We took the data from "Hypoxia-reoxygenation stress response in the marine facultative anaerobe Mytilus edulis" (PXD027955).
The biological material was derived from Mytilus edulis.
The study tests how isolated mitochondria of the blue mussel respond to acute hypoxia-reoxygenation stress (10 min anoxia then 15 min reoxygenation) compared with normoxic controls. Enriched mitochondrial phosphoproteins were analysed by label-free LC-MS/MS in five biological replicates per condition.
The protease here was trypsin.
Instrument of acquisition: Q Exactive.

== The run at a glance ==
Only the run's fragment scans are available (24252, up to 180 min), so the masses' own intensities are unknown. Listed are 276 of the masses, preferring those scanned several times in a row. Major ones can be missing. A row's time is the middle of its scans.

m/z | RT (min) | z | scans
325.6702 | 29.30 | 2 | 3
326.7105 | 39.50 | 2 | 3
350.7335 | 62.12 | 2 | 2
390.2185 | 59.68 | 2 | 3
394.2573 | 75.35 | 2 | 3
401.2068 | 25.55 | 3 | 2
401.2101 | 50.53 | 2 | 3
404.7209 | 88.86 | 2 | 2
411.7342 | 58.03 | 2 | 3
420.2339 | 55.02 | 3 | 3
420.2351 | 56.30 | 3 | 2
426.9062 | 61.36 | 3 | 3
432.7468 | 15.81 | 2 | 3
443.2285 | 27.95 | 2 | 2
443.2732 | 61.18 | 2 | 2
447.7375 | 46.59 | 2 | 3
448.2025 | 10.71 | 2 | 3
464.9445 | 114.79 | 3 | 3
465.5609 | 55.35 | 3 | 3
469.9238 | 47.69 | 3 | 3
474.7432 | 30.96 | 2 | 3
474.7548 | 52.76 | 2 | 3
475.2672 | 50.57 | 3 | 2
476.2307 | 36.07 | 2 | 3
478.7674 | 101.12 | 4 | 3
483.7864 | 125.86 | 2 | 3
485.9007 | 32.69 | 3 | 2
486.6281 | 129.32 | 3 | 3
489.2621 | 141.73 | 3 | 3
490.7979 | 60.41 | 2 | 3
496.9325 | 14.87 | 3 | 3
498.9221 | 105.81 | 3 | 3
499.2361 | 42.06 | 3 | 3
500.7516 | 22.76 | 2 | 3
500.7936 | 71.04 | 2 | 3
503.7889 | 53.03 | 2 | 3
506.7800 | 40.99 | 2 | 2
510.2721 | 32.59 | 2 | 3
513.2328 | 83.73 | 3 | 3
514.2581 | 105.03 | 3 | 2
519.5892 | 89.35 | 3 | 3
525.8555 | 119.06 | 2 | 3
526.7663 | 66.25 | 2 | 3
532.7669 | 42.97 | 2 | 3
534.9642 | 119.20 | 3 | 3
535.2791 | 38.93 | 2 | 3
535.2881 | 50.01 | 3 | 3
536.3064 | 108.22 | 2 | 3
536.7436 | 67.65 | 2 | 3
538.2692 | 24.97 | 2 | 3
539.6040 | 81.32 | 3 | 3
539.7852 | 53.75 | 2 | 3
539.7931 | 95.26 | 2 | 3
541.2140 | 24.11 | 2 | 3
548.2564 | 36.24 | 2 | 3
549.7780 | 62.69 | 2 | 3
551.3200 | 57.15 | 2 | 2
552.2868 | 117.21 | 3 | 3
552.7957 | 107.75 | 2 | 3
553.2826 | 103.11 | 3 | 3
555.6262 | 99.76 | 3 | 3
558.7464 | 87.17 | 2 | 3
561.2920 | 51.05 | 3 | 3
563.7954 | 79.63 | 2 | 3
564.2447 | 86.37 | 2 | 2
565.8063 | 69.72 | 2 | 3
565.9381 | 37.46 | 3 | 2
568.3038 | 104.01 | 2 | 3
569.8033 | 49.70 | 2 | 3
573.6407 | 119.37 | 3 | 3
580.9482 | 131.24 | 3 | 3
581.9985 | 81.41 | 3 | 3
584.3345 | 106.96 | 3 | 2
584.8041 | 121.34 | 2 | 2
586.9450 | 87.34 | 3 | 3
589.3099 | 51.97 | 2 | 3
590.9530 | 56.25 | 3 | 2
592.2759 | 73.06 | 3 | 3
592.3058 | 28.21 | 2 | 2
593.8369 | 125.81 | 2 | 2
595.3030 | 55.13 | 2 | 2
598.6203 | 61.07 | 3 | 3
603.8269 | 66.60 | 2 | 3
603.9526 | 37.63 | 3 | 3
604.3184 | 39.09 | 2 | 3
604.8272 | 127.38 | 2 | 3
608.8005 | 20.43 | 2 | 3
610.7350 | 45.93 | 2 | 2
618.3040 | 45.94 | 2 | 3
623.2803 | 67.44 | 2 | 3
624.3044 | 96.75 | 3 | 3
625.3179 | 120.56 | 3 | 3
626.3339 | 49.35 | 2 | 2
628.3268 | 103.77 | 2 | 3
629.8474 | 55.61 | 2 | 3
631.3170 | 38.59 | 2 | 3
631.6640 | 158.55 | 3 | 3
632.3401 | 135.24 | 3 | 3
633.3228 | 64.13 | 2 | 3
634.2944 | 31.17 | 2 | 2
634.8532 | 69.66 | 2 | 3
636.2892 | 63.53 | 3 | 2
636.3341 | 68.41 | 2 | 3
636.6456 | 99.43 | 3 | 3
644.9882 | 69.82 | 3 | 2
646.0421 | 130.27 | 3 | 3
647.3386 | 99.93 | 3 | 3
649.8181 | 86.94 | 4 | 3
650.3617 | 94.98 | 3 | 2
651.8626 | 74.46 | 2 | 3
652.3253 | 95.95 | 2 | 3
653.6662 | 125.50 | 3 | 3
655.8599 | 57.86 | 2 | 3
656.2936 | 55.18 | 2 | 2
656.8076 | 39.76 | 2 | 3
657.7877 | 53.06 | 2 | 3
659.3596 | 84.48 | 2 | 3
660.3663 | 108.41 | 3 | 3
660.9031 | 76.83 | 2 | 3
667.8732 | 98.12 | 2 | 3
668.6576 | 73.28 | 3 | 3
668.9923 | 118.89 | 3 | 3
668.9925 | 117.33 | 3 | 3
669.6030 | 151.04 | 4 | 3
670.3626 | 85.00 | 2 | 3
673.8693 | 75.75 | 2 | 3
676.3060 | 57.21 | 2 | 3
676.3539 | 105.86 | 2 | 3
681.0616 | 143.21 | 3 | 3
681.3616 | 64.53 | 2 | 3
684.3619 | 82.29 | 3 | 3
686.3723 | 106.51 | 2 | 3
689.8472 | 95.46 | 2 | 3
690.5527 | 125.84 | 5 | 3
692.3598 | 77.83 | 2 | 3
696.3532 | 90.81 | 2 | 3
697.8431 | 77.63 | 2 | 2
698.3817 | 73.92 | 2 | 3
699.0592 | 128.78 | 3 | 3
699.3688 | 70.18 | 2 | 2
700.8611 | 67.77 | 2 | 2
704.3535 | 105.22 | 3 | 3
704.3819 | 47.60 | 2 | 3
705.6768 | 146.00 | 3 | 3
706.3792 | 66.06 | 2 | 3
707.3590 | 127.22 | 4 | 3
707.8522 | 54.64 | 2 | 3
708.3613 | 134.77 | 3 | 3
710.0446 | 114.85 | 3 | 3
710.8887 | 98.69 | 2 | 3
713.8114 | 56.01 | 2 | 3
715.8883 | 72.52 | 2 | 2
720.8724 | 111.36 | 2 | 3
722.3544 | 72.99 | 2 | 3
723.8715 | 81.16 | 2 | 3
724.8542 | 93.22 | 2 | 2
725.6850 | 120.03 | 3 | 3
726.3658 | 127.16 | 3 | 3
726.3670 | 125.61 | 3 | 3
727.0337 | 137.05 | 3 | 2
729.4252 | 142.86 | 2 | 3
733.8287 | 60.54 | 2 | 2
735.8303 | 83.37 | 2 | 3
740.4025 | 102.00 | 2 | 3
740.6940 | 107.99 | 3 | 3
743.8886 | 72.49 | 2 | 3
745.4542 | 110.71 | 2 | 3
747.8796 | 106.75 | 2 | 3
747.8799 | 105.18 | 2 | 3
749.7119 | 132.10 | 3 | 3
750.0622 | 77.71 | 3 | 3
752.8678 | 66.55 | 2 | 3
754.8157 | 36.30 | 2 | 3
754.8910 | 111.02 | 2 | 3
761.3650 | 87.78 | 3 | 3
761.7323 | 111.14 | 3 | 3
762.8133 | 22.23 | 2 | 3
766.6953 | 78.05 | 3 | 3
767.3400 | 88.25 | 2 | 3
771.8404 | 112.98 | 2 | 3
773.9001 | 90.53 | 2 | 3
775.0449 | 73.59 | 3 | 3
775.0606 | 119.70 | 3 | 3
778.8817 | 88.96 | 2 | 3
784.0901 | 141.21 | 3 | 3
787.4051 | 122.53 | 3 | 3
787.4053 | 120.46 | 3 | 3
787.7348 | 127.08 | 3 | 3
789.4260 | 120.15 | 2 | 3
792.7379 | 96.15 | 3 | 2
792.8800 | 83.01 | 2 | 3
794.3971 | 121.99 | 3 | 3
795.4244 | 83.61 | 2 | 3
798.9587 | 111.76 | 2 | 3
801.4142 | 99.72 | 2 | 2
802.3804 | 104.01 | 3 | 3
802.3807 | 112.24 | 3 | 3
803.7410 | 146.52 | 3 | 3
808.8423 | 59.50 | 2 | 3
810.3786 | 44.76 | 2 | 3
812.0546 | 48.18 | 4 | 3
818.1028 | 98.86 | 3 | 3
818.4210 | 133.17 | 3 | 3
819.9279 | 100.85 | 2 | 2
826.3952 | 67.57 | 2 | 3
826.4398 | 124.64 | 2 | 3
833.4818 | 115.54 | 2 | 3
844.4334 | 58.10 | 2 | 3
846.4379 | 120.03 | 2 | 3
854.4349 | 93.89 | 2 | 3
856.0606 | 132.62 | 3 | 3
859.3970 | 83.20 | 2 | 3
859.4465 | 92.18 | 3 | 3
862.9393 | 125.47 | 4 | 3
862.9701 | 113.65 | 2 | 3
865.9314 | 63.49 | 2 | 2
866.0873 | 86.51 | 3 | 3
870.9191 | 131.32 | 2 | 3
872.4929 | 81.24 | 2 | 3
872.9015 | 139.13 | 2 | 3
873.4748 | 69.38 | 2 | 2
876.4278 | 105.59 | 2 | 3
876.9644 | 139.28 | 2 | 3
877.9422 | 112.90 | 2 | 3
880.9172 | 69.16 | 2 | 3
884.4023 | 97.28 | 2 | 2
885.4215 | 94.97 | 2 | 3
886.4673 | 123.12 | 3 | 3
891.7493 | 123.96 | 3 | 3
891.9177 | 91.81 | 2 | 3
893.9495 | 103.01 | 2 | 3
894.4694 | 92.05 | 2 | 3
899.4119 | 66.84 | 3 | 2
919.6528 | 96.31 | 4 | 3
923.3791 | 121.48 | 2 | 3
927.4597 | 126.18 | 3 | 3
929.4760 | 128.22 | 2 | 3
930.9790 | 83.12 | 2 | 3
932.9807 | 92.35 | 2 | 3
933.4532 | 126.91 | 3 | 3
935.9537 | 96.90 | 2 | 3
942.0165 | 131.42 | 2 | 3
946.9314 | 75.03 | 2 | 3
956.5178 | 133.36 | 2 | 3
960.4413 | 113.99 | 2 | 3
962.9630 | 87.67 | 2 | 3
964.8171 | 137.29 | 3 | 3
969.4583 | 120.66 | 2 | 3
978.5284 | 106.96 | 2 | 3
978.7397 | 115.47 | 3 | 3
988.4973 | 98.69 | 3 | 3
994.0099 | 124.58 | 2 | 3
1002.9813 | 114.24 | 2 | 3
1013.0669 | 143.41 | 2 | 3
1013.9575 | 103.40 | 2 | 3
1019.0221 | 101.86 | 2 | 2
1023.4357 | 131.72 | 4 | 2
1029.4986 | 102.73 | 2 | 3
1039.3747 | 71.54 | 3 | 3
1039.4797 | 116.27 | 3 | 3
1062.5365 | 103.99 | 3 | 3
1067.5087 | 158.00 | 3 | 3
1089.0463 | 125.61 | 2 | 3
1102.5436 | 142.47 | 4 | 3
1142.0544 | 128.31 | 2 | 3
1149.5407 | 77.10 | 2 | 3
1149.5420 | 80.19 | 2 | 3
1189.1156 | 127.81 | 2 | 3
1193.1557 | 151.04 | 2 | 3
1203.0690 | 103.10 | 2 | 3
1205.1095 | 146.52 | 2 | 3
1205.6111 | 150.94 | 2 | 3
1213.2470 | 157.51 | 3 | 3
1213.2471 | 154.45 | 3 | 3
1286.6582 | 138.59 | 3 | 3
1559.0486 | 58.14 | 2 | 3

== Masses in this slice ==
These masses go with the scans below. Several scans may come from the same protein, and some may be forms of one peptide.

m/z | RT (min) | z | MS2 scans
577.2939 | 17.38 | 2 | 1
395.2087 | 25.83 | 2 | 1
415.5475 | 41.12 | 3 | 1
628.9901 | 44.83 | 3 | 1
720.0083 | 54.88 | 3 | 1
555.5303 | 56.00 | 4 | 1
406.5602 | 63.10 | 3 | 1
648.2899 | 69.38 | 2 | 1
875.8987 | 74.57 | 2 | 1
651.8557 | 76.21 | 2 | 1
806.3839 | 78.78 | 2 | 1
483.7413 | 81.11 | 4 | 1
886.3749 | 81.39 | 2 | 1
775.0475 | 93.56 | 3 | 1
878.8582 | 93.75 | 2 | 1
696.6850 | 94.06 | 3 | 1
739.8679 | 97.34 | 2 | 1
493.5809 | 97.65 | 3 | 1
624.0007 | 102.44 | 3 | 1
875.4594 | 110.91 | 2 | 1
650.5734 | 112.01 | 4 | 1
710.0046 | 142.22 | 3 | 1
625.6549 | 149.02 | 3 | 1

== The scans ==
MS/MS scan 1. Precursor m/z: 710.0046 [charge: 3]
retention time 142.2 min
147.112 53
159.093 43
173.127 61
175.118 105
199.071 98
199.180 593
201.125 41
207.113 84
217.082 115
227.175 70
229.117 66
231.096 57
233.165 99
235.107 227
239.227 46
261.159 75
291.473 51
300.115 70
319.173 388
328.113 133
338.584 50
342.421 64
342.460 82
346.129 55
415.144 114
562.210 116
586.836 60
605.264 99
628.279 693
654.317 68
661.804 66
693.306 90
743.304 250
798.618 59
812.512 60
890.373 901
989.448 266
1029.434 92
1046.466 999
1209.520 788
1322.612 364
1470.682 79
Proposed peptides:
  LLDTESFLYGVFDGHDGSR: 0.99
Explained peaks: y10 = 1046.466, y8 = 890.373, y11 = 1209.520, y6 = 628.279, a2 = 199.180, y3 = 319.173, y12 = 1322.612, y9 = 989.448, y7 = 743.304, internal SF = 235.107, internal DT = 217.082, y1 = 175.118, internal FL-CO = 233.165, y11²⁺ = 605.264, internal DT-H2O = 199.071, y10-NH3 = 1029.434, internal SF-CO = 207.113, internal FL = 261.159, b2 = 227.175, y12²⁺ = 661.804, internal LD = 229.117, internal TE = 231.096, internal LD-CO = 201.125

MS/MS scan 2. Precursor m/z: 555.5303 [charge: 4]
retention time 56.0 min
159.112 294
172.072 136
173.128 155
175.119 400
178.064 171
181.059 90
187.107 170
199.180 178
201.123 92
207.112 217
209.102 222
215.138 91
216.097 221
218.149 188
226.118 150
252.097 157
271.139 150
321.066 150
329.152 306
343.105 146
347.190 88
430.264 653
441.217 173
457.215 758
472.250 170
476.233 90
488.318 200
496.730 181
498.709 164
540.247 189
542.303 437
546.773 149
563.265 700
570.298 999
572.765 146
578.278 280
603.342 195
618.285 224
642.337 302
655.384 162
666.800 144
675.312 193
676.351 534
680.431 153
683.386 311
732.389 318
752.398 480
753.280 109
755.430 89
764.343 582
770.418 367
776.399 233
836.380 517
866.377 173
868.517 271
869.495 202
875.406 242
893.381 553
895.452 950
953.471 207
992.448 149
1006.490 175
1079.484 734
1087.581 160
Proposed peptides:
  RGDQLLSVNGVSVEGEHHER selected as M+1: 0.99
Explained peaks: b5 = 570.298, b4 = 457.215, y9 = 1079.484, y6 = 764.343, y7 = 893.381, b7-H2O = 752.398, a5 = 542.303, y1 = 175.119, b7 = 770.418, b6 = 683.386, b3 = 329.152, internal SV-CO = 159.112, y4 = 578.278, y11²⁺ = 618.285, b8 = 869.495, y12²⁺ = 675.312, y9²⁺ = 540.247, y8²⁺ = 496.730, y3 = 441.217, internal SV = 187.107, a6 = 655.384, internal LS-CO = 173.128, internal VNG = 271.139, y8 = 992.448, y12-NH3²⁺ = 666.800, internal NG = 172.072, internal LS = 201.123

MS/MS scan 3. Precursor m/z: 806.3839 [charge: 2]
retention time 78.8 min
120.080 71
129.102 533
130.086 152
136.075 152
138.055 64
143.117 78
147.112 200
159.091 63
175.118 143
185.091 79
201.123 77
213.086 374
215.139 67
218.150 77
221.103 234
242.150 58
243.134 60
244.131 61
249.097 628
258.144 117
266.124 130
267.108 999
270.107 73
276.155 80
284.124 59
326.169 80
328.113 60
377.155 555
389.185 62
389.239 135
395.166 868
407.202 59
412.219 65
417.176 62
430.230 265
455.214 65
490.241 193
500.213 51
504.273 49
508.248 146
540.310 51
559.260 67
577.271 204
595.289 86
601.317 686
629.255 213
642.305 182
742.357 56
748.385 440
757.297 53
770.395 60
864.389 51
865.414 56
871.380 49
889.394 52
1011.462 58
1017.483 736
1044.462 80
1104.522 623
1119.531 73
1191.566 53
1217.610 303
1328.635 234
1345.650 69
Proposed peptides:
  EHQISPGDFPDIEK: 0.99
Explained peaks: b2 = 267.108, b3 = 395.166, y9 = 1017.483, y5 = 601.317, b2-H2O = 249.097, y10 = 1104.522, b3-H2O = 377.155, y1-H2O = 129.102, y6 = 748.385, internal PD = 213.086, y11 = 1217.610, y12-NH3 = 1328.635, internal PGDFPD = 629.255, b5-H2O = 577.271, y1 = 147.112, b4-H2O = 490.241, y1-NH3 = 130.086, b4 = 508.248, y3 = 389.239, internal HQ = 266.124, y2-H2O = 258.144, b5 = 595.289, internal PDI = 326.169, y2 = 276.155, internal SP = 185.091, internal IS = 201.123, internal PGD = 270.107, imm F = 120.080, y12 = 1345.650, internal IE-CO = 215.139, internal PDIE = 455.214, internal PGDF = 417.176, internal IE = 243.134, b9 = 1011.462, internal QI = 242.150, b8 = 864.389, y4 = 504.273

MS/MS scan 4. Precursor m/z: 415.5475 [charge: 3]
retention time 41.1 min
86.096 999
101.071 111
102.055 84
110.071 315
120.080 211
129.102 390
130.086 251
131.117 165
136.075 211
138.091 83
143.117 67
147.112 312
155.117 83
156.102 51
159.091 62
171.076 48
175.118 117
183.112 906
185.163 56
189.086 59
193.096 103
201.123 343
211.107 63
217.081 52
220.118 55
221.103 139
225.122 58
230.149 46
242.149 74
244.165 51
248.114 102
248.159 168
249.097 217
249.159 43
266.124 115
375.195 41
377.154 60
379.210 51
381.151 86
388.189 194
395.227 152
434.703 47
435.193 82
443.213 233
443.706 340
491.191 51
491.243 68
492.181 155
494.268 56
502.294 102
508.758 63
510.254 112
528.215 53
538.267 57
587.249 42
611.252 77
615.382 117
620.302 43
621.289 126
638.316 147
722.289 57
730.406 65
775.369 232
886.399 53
Proposed peptides:
  EVLQHQDFTK: 0.99
Explained peaks: imm L/I = 86.096, y1-H2O = 129.102, a2 = 201.123, y7-NH3²⁺ = 443.706, imm H = 110.071, y1 = 147.112, y1-NH3 = 130.086, y7-H2O²⁺ = 443.213, y6 = 775.369, imm F = 120.080, y6²⁺ = 388.189, y2 = 248.159, y3 = 395.227, y5 = 638.316, y5-NH3 = 621.289, internal QH = 266.124, y4 = 510.254, imm Q = 101.071, internal HQD = 381.151, a1 = 102.055, internal LQ = 242.149, b2-H2O = 211.107, y8²⁺ = 508.758, internal HQDF = 528.215, y7-NH3 = 886.399, internal LQH = 379.210, y2-H2O = 230.149, y5-H2O = 620.302

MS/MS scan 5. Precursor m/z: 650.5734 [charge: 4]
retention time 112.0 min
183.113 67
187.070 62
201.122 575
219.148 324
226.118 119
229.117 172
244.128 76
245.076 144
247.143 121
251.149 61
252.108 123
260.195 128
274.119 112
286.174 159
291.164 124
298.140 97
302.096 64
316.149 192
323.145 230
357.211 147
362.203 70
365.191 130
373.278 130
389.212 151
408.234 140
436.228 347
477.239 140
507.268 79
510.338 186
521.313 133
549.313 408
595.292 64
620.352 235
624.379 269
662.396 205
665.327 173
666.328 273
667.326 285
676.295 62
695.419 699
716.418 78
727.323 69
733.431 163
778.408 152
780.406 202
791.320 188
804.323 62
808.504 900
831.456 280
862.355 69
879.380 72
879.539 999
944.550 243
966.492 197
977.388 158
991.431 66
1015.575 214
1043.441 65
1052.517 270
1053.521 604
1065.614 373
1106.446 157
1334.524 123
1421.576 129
Proposed peptides:
  LSDIDKDGM[+15.9949]LDADEWALANHLIK: 0.99
Explained peaks: y8 = 879.539, y7 = 808.504, y6 = 695.419, b2 = 201.122, y9 = 1065.614, internal LANH = 436.228, y5 = 624.379, internal ANH = 323.145, b3 = 316.149, y4 = 510.338, internal IDK = 357.211, y3 = 373.278, internal NHL = 365.191, y2 = 260.195, b3-H2O = 298.140, b2-H2O = 183.113, b9 = 991.431, internal DAD = 302.096
Probably mixed in: VFSWLATMAGSK (2+), giving b2 = 247.143, y3 = 291.164, y4 = 362.203, y7 = 665.327, y8 = 778.408

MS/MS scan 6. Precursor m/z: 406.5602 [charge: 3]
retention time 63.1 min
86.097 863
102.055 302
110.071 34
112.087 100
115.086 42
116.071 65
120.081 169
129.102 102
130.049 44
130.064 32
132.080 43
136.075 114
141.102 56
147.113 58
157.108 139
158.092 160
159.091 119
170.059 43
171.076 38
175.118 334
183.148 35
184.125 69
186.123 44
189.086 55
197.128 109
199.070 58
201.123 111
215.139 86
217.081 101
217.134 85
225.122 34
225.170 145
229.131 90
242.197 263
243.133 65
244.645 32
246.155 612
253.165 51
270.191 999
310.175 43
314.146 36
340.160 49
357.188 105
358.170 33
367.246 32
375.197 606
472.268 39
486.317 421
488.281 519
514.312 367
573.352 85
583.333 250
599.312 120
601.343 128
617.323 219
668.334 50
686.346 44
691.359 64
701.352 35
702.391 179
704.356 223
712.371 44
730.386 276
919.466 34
Proposed peptides:
  RIPFSEIEAR: 0.99
Explained peaks: b2 = 270.191, imm L/I = 86.097, y2 = 246.155, y3 = 375.197, y4 = 488.281, a4 = 486.317, b4 = 514.312, y1 = 175.118, imm E = 102.055, b6 = 730.386, a2 = 242.197, b5-H2O = 583.333, y6 = 704.356, y5 = 617.323, a6 = 702.391, imm F = 120.081, y1-NH3 = 158.092, y1-H2O = 157.108, b5 = 601.343, y5-H2O = 599.312, y3-H2O = 357.188, internal SE = 217.081, imm R-NH3 = 112.087, y2-NH3 = 229.131, internal EI-CO = 215.139, a5 = 573.352, b3²⁺ = 184.125, internal EI = 243.133, internal SE-H2O = 199.070, internal SE-CO = 189.086, b2-NH3 = 253.165, y6-H2O = 686.346, b6-H2O = 712.371, internal EI-H2O = 225.122, y3-NH3 = 358.170, y4²⁺ = 244.645, b3 = 367.246

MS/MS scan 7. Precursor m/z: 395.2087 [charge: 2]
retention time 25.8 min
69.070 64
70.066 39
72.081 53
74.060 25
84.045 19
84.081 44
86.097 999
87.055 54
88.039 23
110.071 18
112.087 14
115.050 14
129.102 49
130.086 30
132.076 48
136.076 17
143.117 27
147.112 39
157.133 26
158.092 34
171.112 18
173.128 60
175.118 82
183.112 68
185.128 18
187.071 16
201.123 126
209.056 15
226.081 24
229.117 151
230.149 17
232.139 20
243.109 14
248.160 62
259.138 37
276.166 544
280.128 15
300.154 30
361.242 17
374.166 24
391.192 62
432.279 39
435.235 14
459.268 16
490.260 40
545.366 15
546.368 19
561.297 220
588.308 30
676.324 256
Proposed peptides:
  IDAVDTR: 0.99
Explained peaks: imm L/I = 86.097, y2 = 276.166, y6 = 676.324, y5 = 561.297, b2 = 229.117, a2 = 201.123, y1 = 175.118, y3 = 391.192, imm V = 72.081, y4 = 490.260, y2-NH3 = 259.138, y1-NH3 = 158.092, b3 = 300.154, internal AV-CO = 143.117, imm T = 74.060, y3-NH3 = 374.166, imm D = 88.039, internal AV = 171.112, internal DA = 187.071, imm R-NH3 = 112.087

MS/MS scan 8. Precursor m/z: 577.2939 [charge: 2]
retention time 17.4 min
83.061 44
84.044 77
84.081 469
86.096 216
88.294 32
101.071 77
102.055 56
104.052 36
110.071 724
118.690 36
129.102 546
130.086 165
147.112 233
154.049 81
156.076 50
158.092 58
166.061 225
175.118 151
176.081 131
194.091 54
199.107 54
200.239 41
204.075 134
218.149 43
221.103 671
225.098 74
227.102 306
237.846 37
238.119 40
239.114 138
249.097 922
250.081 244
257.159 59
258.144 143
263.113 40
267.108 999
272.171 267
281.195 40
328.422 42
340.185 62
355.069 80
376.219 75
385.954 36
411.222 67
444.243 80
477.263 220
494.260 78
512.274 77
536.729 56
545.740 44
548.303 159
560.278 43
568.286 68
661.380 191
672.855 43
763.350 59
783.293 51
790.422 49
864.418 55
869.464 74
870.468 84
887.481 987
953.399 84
Proposed peptides:
  EHPEIATTQK: 0.99
Explained peaks: b2 = 267.108, y8 = 887.481, b2-H2O = 249.097, imm H = 110.071, y1-H2O = 129.102, imm K-NH3 = 84.081, internal PE = 227.102, y1 = 147.112, y4 = 477.263, imm L/I = 86.096, y6 = 661.380, y1-NH3 = 130.086, y5 = 548.303, y2-NH3 = 258.144, a2 = 239.114, y8²⁺ = 444.243, imm E-H2O = 84.044, imm Q = 101.071, y3 = 376.219, y8-H2O = 869.464, parent-H2O²⁺ = 568.286, internal PEIA = 411.222, internal PEI = 340.185, y2-H2O = 257.159, a1 = 102.055, internal PE-CO = 199.107, y7 = 790.422

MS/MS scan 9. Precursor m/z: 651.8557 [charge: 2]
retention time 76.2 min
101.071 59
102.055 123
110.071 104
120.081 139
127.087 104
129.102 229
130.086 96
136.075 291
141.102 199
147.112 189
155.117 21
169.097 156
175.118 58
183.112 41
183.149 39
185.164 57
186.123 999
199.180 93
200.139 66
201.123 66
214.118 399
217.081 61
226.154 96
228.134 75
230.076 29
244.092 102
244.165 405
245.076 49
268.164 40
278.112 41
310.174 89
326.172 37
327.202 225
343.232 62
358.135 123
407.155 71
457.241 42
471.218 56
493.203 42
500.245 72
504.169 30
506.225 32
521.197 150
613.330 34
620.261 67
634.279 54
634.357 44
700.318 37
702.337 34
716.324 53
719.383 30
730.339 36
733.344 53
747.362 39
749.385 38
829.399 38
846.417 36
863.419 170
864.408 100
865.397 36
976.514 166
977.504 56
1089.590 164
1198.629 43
Proposed peptides:
  NVLLNDQYVPK: 0.99
Explained peaks: a2 = 186.123, y2 = 244.165, b2 = 214.118, imm Y = 136.075, y1-H2O = 129.102, b3 = 327.202, y1 = 147.112, y7 = 863.419, y8 = 976.514, y9 = 1089.590, internal NDQY = 521.197, internal NDQ = 358.135, internal DQ = 244.092, y2-H2O = 226.154, y1-NH3 = 130.086, b3-NH3 = 310.174, internal LN = 228.134, internal DQY = 407.155, internal LN-CO = 200.139, y3 = 343.232, imm Q = 101.071, internal LNDQ = 471.218, y5 = 634.357, y6 = 749.385, internal DQYV = 506.225, internal ND = 230.076

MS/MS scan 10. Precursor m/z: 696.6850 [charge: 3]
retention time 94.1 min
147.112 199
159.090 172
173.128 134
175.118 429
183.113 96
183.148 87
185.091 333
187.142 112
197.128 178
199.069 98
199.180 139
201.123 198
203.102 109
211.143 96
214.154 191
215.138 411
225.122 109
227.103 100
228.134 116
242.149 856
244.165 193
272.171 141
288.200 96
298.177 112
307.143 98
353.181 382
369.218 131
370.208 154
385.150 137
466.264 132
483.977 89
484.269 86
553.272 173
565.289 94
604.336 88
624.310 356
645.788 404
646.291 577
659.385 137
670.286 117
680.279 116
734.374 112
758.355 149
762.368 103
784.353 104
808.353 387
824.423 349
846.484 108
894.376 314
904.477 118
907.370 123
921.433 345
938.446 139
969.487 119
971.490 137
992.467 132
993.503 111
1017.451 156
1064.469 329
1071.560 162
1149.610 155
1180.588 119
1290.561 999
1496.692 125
Proposed peptides:
  TTIQLQLPEGISHYEAC[+57.0215]K: 0.90
Explained peaks: y11 = 1290.561, y11²⁺+i = 646.291, y11²⁺ = 645.788, b2-H2O = 185.091, y9 = 1064.469, y7 = 894.376, y1 = 147.112, internal QLQ = 370.208, y5 = 670.286, b3-H2O = 298.177, b2 = 203.102, y2 = 307.143

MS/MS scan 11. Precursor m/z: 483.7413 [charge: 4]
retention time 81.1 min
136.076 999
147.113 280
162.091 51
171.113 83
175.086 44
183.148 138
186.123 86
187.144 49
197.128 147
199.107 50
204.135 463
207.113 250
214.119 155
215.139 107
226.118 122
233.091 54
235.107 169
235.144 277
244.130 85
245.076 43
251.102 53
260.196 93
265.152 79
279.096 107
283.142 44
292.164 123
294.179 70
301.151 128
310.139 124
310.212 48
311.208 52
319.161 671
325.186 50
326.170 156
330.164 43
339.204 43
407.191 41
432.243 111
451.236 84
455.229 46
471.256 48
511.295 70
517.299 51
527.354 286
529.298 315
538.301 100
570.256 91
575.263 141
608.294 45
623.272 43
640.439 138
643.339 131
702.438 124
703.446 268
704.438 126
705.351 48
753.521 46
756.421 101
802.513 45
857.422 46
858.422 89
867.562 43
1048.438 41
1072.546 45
Proposed peptides:
  YKYDESFDKLNPIN[+0.9840]GK: 0.99
Explained peaks: imm Y = 136.076, y3 = 319.161, y2 = 204.135, y5 = 529.298, y1 = 147.113, internal SF-CO = 207.113, internal SF = 235.107, internal PIN[+0.9840] = 326.170, y6 = 643.339, y3-H2O = 301.151, b2 = 292.164, y4 = 432.243, internal YD = 279.096, y7 = 756.421, b4 = 570.256, y2-H2O = 186.123, internal DK = 244.130, y5²⁺ = 265.152, internal YD-CO = 251.102, internal LNP = 325.186, internal DKLN = 471.256, b3 = 455.229, internal DE = 245.076, b8 = 1048.438, internal KYD = 407.191

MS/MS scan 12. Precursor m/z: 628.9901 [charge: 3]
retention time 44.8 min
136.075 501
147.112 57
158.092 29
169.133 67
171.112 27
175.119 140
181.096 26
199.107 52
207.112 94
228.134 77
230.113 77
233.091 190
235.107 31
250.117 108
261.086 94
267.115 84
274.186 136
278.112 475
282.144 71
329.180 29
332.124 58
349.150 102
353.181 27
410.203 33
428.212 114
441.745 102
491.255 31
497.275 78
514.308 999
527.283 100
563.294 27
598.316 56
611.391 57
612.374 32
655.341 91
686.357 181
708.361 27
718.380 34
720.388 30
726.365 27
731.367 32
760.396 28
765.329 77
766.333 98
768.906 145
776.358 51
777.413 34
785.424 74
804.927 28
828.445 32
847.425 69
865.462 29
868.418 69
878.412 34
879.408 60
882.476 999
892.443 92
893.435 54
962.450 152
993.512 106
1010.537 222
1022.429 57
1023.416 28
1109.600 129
Proposed peptides:
  YNAPTTQVQPVGDPNKR: 0.99
Explained peaks: y8 = 882.476, y4 = 514.308, imm Y = 136.075, b2 = 278.112, y9 = 1010.537, y6 = 686.357, y14²⁺ = 768.906, y1 = 175.119, y10 = 1109.600, internal PTTQ = 428.212, a2 = 250.117, y9-NH3 = 993.512, y8²⁺ = 441.745, b3 = 349.150, internal PTTQV = 527.283, b2-NH3 = 261.086, internal PTTQVQ = 655.341, y4-NH3 = 497.275, internal QV = 228.134, internal TQ = 230.113, y7 = 785.424, b3-NH3 = 332.124, internal PT = 199.107, b7 = 776.358, y13²⁺ = 720.388, y1-NH3 = 158.092, internal TQV = 329.180, y14-NH3²⁺ = 760.396, internal PT-CO = 171.112, internal PT-H2O = 181.096

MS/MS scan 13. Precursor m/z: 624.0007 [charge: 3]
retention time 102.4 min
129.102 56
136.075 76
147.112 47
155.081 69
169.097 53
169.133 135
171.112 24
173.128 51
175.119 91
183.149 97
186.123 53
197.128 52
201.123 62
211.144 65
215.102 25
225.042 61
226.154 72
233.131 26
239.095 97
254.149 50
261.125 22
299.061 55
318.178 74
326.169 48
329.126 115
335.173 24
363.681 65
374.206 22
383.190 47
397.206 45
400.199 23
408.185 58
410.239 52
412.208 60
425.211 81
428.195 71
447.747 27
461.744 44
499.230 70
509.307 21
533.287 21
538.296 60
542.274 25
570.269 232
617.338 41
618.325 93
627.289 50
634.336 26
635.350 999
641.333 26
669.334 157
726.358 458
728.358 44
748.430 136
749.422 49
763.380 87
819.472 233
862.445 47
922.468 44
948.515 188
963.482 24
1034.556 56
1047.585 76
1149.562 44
Proposed peptides:
  C[+57.0215]PAVAAVGPVEALPIYSR: 0.98
Explained peaks: y5 = 635.350, b8 = 726.358, y7 = 819.472, b6 = 570.269, y8 = 948.515, b7 = 669.334, y6 = 748.430, internal PV-CO = 169.133, b3 = 329.126, internal LP-CO = 183.149, parent-NH3³⁺ = 618.325, y1 = 175.119, y3 = 425.211, y9 = 1047.585, imm Y = 136.075, y5²⁺ = 318.178, b4 = 428.195, b5 = 499.230, internal GP = 155.081, internal LP = 211.144, y4 = 538.296, y3-NH3 = 408.185, internal PA = 169.097, internal PV = 197.128, y7²⁺ = 410.239, internal VGP = 254.149, internal PVE = 326.169, internal GPVE = 383.190, internal PVEA = 397.206, b10 = 922.468, y5-H2O = 617.338, a6 = 542.274, internal AV = 171.112, a4 = 400.199, internal PIY = 374.206, internal PAVAAV = 509.307

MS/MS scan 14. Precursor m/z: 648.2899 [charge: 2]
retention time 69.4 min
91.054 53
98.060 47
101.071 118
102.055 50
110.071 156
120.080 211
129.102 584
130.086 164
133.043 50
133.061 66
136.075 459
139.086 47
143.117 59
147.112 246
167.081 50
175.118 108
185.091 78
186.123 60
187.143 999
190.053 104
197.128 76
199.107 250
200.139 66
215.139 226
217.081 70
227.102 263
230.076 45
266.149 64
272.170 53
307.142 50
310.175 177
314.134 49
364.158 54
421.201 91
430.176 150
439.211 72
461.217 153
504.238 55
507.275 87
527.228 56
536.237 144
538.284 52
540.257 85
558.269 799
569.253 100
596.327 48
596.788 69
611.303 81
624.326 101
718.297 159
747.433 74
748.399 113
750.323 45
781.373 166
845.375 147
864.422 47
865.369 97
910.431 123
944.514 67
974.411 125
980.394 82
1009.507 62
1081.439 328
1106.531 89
Proposed peptides:
  TITDFC[+57.0215]PPGC[+57.0215]K: 0.99
Explained peaks: a2 = 187.143, y5 = 558.269, y1-H2O = 129.102, y9 = 1081.439, y1 = 147.112, b2 = 215.139, imm F = 120.080, y1-NH3 = 130.086, y6 = 718.297, y4 = 461.217, y7 = 865.369, y8 = 980.394, b2-H2O = 197.128, internal TD = 217.081, y2 = 307.142, imm C(cam) = 133.043

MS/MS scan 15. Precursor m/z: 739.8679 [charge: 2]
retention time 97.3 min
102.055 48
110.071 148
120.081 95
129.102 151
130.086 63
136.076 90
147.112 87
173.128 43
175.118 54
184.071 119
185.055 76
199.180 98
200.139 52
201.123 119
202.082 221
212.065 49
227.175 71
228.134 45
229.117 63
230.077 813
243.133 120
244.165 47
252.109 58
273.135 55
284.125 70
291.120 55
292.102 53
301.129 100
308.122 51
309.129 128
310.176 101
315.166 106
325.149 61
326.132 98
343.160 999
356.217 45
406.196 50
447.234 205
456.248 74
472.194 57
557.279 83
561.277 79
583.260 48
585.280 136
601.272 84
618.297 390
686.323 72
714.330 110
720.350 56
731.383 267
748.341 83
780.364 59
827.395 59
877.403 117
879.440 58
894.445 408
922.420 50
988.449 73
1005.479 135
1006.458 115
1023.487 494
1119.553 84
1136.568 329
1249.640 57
Proposed peptides:
  NDLLEYIGNHYK: 0.99
Explained peaks: b3 = 343.160, b2 = 230.077, y8 = 1023.487, y7 = 894.445, y5 = 618.297, y9 = 1136.568, y6 = 731.383, a2 = 202.082, y3 = 447.234, y1-H2O = 129.102, imm H = 110.071, b5 = 585.280, y8-H2O = 1005.479, internal GNH = 309.129, internal LE = 243.133, internal DL-CO = 201.123, y8-NH3 = 1006.458, a3 = 315.166, y2 = 310.176, internal HY = 301.129, b3-NH3 = 326.132, internal LL-CO = 199.180, imm Y = 136.076, y1 = 147.112, y9-NH3 = 1119.553, y5-NH3 = 601.272, y4 = 561.277, b4 = 456.248, internal LL = 227.175, internal DL = 229.117, y1-NH3 = 130.086, b3-H2O = 325.149, internal NH = 252.109, internal GNHY = 472.194, internal HY-CO = 273.135, internal LEY = 406.196, b2-H2O = 212.065, imm E = 102.055, internal LLE = 356.217

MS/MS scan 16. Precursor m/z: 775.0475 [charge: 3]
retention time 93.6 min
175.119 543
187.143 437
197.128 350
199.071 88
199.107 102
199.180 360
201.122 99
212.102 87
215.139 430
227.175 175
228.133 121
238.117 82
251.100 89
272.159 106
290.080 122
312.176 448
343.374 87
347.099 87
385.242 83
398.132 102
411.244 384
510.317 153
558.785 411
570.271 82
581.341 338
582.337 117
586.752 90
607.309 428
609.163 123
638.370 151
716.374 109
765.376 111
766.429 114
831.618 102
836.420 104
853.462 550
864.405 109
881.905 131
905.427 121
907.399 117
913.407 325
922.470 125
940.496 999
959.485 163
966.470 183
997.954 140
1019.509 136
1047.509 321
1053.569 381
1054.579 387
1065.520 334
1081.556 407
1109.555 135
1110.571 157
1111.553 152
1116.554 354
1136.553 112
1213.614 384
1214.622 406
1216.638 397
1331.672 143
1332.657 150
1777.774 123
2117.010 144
Proposed peptides:
  ITLGIC[+57.0215]EGM[+15.9949]DYLSSQQVVHR selected as M+1: 0.99
Explained peaks: y8 = 940.496, y7 = 853.462, y1 = 175.119, y2 = 312.176, a2 = 187.143, b2 = 215.139, y10 = 1216.638, y9+i = 1054.579, y3 = 411.244, y9 = 1053.569, b2-H2O = 197.128, y4 = 510.317, y5 = 638.370, y11 = 1331.672, y17²⁺ = 997.954, y8-H2O = 922.470, internal C[+57.0215]E = 290.080, internal QV = 228.133, y6 = 766.429, internal TLG = 272.159, internal LS = 201.122, internal C[+57.0215]EG = 347.099, b4 = 385.242

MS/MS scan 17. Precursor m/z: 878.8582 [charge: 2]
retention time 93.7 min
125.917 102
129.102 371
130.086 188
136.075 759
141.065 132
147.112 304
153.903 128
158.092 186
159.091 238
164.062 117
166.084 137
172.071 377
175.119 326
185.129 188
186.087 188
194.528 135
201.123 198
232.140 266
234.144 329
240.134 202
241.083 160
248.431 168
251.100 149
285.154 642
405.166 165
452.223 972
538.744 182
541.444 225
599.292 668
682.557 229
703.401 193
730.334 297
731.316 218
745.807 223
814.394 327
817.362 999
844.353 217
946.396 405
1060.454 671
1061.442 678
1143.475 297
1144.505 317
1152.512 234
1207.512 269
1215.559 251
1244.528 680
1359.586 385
Proposed peptides:
  GGAFDTM[+15.9949]NESMFGYGR selected as M+1: 0.95
Explained peaks: y7 = 817.362, y4 = 452.223, imm Y = 136.075, y11-CH4SO = 1244.528, y9 = 1060.454, y5 = 599.292, y8 = 946.396, y1 = 175.119, y6 = 730.334, y2 = 232.140, b3 = 186.087, a3 = 158.092

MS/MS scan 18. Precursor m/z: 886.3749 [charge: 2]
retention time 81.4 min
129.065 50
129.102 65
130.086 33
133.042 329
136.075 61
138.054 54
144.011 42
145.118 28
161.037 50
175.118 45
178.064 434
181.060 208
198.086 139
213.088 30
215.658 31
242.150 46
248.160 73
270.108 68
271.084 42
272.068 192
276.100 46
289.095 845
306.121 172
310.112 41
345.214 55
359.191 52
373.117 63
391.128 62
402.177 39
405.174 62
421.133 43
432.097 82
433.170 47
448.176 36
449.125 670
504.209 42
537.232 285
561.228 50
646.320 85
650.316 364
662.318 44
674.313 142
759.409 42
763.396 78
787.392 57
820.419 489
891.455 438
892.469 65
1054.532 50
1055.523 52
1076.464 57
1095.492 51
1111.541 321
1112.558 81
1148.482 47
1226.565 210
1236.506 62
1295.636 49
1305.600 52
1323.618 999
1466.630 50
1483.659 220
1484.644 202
Proposed peptides:
  C[+57.0215]QC[+57.0215]PDGYAGLLC[+57.0215]ETK: 0.99
Explained peaks: y12 = 1323.618, b2 = 289.095, b3 = 449.125, y7 = 820.419, y8 = 891.455, y5 = 650.316, a1 = 133.042, y10 = 1111.541, y4 = 537.232, y13 = 1483.659, y11 = 1226.565, b2-NH3 = 272.068, b3-NH3 = 432.097, y6 = 763.396, y2 = 248.160, internal PDG = 270.108, y1-H2O = 129.102, internal C[+57.0215]PD = 373.117, internal C[+57.0215]ET = 391.128, imm Y = 136.075, y12-H2O = 1305.600, y3-H2O = 359.191, internal AG = 129.065, internal PDGYAG = 561.228, y13-NH3 = 1466.630, y9 = 1054.532, internal PDGY = 433.170, internal AGL = 242.150, y12²⁺ = 662.318, a3 = 421.133, internal LC[+57.0215]ET = 504.209, b2-H2O = 271.084, y1-NH3 = 130.086, internal PD = 213.088

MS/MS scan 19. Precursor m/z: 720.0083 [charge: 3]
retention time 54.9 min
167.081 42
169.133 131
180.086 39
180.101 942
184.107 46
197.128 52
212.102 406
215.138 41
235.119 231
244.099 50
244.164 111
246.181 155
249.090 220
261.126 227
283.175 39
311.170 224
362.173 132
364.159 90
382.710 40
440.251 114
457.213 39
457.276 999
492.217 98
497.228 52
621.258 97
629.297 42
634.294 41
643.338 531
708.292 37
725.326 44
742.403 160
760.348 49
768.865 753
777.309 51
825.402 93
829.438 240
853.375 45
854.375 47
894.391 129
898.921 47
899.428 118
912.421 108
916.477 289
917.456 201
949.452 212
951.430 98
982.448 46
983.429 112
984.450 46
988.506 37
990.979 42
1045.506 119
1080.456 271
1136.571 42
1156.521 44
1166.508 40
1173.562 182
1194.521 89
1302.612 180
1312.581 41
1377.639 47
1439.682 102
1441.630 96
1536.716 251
Proposed peptides:
  LM[+15.9949]TM[+15.9949]IPHEQESSVGEPNVK: 0.99
Explained peaks: y4 = 457.276, y14²⁺ = 768.865, y6 = 643.338, internal PN = 212.102, y9 = 916.477, y14 = 1536.716, y8 = 829.438, internal PH = 235.119, b2 = 261.126, internal PNV = 311.170, internal M[+15.9949]T = 249.090, y17²⁺ = 949.452, y11 = 1173.562, y12 = 1302.612, y7 = 742.403, y2 = 246.181, b3 = 362.173, y10 = 1045.506, y4-NH3 = 440.251, y13 = 1439.682, internal PHEQ = 492.217, internal PHEQE = 621.258, y15²⁺ = 825.402, internal PHE = 364.159, b2-CH4SO = 197.128, y14-NH3²⁺ = 760.348, y16²⁺ = 898.921, internal PN-CO = 184.107, internal PHEQES = 708.292

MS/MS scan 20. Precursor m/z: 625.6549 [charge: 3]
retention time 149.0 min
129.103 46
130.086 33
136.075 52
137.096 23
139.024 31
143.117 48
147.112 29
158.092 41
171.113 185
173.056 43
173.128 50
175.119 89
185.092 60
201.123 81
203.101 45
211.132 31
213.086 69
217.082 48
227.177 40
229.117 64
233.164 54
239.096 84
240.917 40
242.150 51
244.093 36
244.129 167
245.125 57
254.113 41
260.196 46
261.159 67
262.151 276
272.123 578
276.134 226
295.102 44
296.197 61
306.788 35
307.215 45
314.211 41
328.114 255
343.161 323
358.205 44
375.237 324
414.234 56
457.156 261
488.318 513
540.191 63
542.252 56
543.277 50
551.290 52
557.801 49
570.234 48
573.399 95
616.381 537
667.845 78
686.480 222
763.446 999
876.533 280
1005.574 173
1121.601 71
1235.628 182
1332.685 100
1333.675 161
Proposed peptides: unknown

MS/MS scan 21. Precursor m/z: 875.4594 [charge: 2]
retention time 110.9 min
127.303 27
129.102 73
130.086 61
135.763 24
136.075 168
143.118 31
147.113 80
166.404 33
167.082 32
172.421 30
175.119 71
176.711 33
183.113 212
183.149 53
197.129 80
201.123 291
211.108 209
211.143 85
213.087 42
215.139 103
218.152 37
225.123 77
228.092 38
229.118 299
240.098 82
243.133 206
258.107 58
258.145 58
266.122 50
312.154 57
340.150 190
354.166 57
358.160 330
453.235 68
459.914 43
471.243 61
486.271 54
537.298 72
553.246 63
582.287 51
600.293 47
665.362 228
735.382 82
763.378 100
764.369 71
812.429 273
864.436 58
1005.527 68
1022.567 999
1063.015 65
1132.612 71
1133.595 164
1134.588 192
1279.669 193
Proposed peptides:
  EVELEQPIFGANYIK: 0.99
Explained peaks: y9 = 1022.567, b3 = 358.160, b2 = 229.118, a2 = 201.123, y7 = 812.429, y6 = 665.362, b2-H2O = 211.108, internal EL = 243.133, y11 = 1279.669, b3-H2O = 340.150, imm Y = 136.075, y10-NH3 = 1133.595, internal EL-CO = 215.139, internal PI = 211.143, internal EQ-H2O = 240.098, y1 = 147.113, internal EL-H2O = 225.123, y1-H2O = 129.102, y4 = 537.298, b4-H2O = 453.235, b4 = 471.243, y1-NH3 = 130.086, internal EQ = 258.107, internal QPIF = 486.271, internal PI-CO = 183.149, b5 = 600.293

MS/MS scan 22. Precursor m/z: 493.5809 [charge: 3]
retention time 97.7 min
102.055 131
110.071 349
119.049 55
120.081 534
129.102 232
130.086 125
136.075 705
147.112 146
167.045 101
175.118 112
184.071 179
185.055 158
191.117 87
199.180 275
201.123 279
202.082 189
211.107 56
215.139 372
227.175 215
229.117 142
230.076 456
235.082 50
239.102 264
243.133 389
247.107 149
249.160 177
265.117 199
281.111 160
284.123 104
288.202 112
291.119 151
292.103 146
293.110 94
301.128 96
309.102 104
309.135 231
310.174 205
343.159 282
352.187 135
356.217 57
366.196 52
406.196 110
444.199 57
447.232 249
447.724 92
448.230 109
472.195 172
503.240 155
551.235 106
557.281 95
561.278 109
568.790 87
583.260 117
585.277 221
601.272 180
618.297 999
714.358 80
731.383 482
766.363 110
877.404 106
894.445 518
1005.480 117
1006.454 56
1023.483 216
Same neutral mass as scan 15, at another charge and at about the same time. Recurring here: scan 15's y1, y2, y3, y4, y5, y6, y7 and y8.
Proposed peptides:
  NDLLEYIGNHYK: 0.99
Explained peaks: y5 = 618.297, imm Y = 136.075, y7 = 894.445, y6 = 731.383, b2 = 230.076, internal LE = 243.133, internal LE-CO = 215.139, imm H = 110.071, b3 = 343.159, internal DL-CO = 201.123, internal LL-CO = 199.180, y3 = 447.232, y1-H2O = 129.102, b5 = 585.277, y8 = 1023.483, internal LL = 227.175, y2 = 310.174, internal EY-CO = 265.117, a2 = 202.082, y5-NH3 = 601.272, internal GNHY = 472.195, y8-H2O²⁺ = 503.240, y1 = 147.112, internal DL = 229.117, imm E = 102.055, y1-NH3 = 130.086, y8-H2O = 1005.480, internal LEY = 406.196, y4 = 561.278, y7-NH3 = 877.404, internal HY = 301.128, internal EY = 293.110, y7²⁺ = 447.724, y9²⁺ = 568.790, y6-NH3 = 714.358, internal LLE = 356.217, y8-NH3 = 1006.454, y6²⁺ = 366.196

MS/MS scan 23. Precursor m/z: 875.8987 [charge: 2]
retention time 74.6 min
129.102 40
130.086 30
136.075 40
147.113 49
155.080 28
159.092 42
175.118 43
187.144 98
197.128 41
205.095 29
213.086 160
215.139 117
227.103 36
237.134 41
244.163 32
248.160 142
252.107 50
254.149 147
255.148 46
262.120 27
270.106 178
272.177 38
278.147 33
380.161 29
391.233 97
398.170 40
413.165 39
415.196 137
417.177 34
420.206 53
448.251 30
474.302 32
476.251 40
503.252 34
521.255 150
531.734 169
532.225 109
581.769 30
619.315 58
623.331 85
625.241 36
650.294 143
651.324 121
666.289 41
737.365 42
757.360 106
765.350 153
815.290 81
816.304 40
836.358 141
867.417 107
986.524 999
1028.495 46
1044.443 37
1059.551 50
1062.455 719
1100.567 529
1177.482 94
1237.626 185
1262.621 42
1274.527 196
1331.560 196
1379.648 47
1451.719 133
Proposed peptides:
  ITGFGPDPEADETGDTK selected as M+1: 0.99
Explained peaks: y10 = 1062.455, y12 = 1274.527, y13 = 1331.560, internal GPD = 270.106, y10²⁺ = 531.734, y5 = 521.255, b3-H2O = 254.149, y6 = 650.294, y2 = 248.160, y8 = 836.358, b2 = 215.139, a2 = 187.144, y11 = 1177.482, y4 = 420.206, y1 = 147.113, y13²⁺ = 666.289, b2-H2O = 197.128, b5 = 476.251, y1-H2O = 129.102, internal DPEA = 413.165, y10-H2O = 1044.443, internal PDPEAD = 625.241, internal FGPD = 417.177, y5-H2O = 503.252, a3 = 244.163, y1-NH3 = 130.086, a5 = 448.251, internal GFG = 262.120

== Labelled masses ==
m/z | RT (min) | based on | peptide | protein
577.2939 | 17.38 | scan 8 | EHPEIATTQK | SPAG9 (A0A8S3RA38)
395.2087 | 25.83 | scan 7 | IDAVDTR | PMPCB (A0A8S3U3K4)
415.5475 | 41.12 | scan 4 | EVLQHQDFTK | EHD1 (A0A8S3UZJ1)
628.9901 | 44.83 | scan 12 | YNAPTTQVQPVGDPNKR | SPAG9 (A0A8S3RA38)
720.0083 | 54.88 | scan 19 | LM[+15.9949]TM[+15.9949]IPHEQESSVGEPNVK | EHD1 (A0A8S3UZJ1)
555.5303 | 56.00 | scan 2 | RGDQLLSVNGVSVEGEHHER selected as M+1 | LIN7 (A0A8S3U9Q6)
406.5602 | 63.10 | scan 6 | RIPFSEIEAR | PMPCB (A0A8S3U3K4)
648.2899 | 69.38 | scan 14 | TITDFC[+57.0215]PPGC[+57.0215]K | CSK (A0A8S3SHB1)
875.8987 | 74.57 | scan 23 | ITGFGPDPEADETGDTK selected as M+1 | CSK (A0A8S3SHB1)
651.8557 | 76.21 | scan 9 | NVLLNDQYVPK | CSK (A0A8S3SHB1)
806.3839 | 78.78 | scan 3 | EHQISPGDFPDIEK | EHD1 (A0A8S3UZJ1)
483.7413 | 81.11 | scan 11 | YKYDESFDKLNPIN[+0.9840]GK | EHD1 (A0A8S3UZJ1)
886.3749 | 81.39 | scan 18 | C[+57.0215]QC[+57.0215]PDGYAGLLC[+57.0215]ETK | a variant or close relative of CSK (A0A8S3SHB1)
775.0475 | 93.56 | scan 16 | ITLGIC[+57.0215]EGM[+15.9949]DYLSSQQVVHR selected as M+1 | CSK (A0A8S3SHB1)
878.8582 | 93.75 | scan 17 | GGAFDTM[+15.9949]NESMFGYGR selected as M+1 | EHD1 (A0A8S3UZJ1)
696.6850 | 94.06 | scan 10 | TTIQLQLPEGISHYEAC[+57.0215]K | MAP3K7IP1 (A0A8S3TMV6)
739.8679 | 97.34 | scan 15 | NDLLEYIGNHYK | PMPCB (A0A8S3U3K4)
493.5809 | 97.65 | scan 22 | NDLLEYIGNHYK | PMPCB (A0A8S3U3K4)
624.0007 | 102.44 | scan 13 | C[+57.0215]PAVAAVGPVEALPIYSR | PMPCB (A0A8S3U3K4)
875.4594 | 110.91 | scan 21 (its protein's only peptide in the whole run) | EVELEQPIFGANYIK | WBP2 (A0A8S3U5Z3) (rests on one peptide)
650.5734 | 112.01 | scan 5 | LSDIDKDGM[+15.9949]LDADEWALANHLIK | EHD1 (A0A8S3UZJ1)
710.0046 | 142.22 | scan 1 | LLDTESFLYGVFDGHDGSR | MAP3K7IP1 (A0A8S3TMV6)
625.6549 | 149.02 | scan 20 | unlabelled | -

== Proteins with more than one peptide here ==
- Scans 1 and 10: 2 peptides of MAP3K7IP1 (MEDL_47648, A0A8S3TMV6). These scans cover residues 65-83 and 137-154 of its 567 residues.
- Scans 3, 4, 5, 11, 17 and 19: 6 peptides of EHD1 (MEDL_62611, A0A8S3UZJ1). These scans cover residues 306-319, 322-331, 354-388, 408-423 and 449-471 of its 495 residues.
- Scans 6, 7, 13, 15 and 22: 4 peptides of PMPCB (MEDL_52818, A0A8S3U3K4). These scans cover residues 211-222, 406-422 and 436-453 of its 463 residues.
- Scans 8 and 12: 2 peptides of SPAG9 (MEDL_18120, A0A8S3RA38). These scans cover residues 66-75 and 107-123 of its 780 residues.
- Scans 9, 14, 16, 18 and 23: 5 peptides of CSK (MEDL_34443, A0A8S3SHB1) or of its close relatives.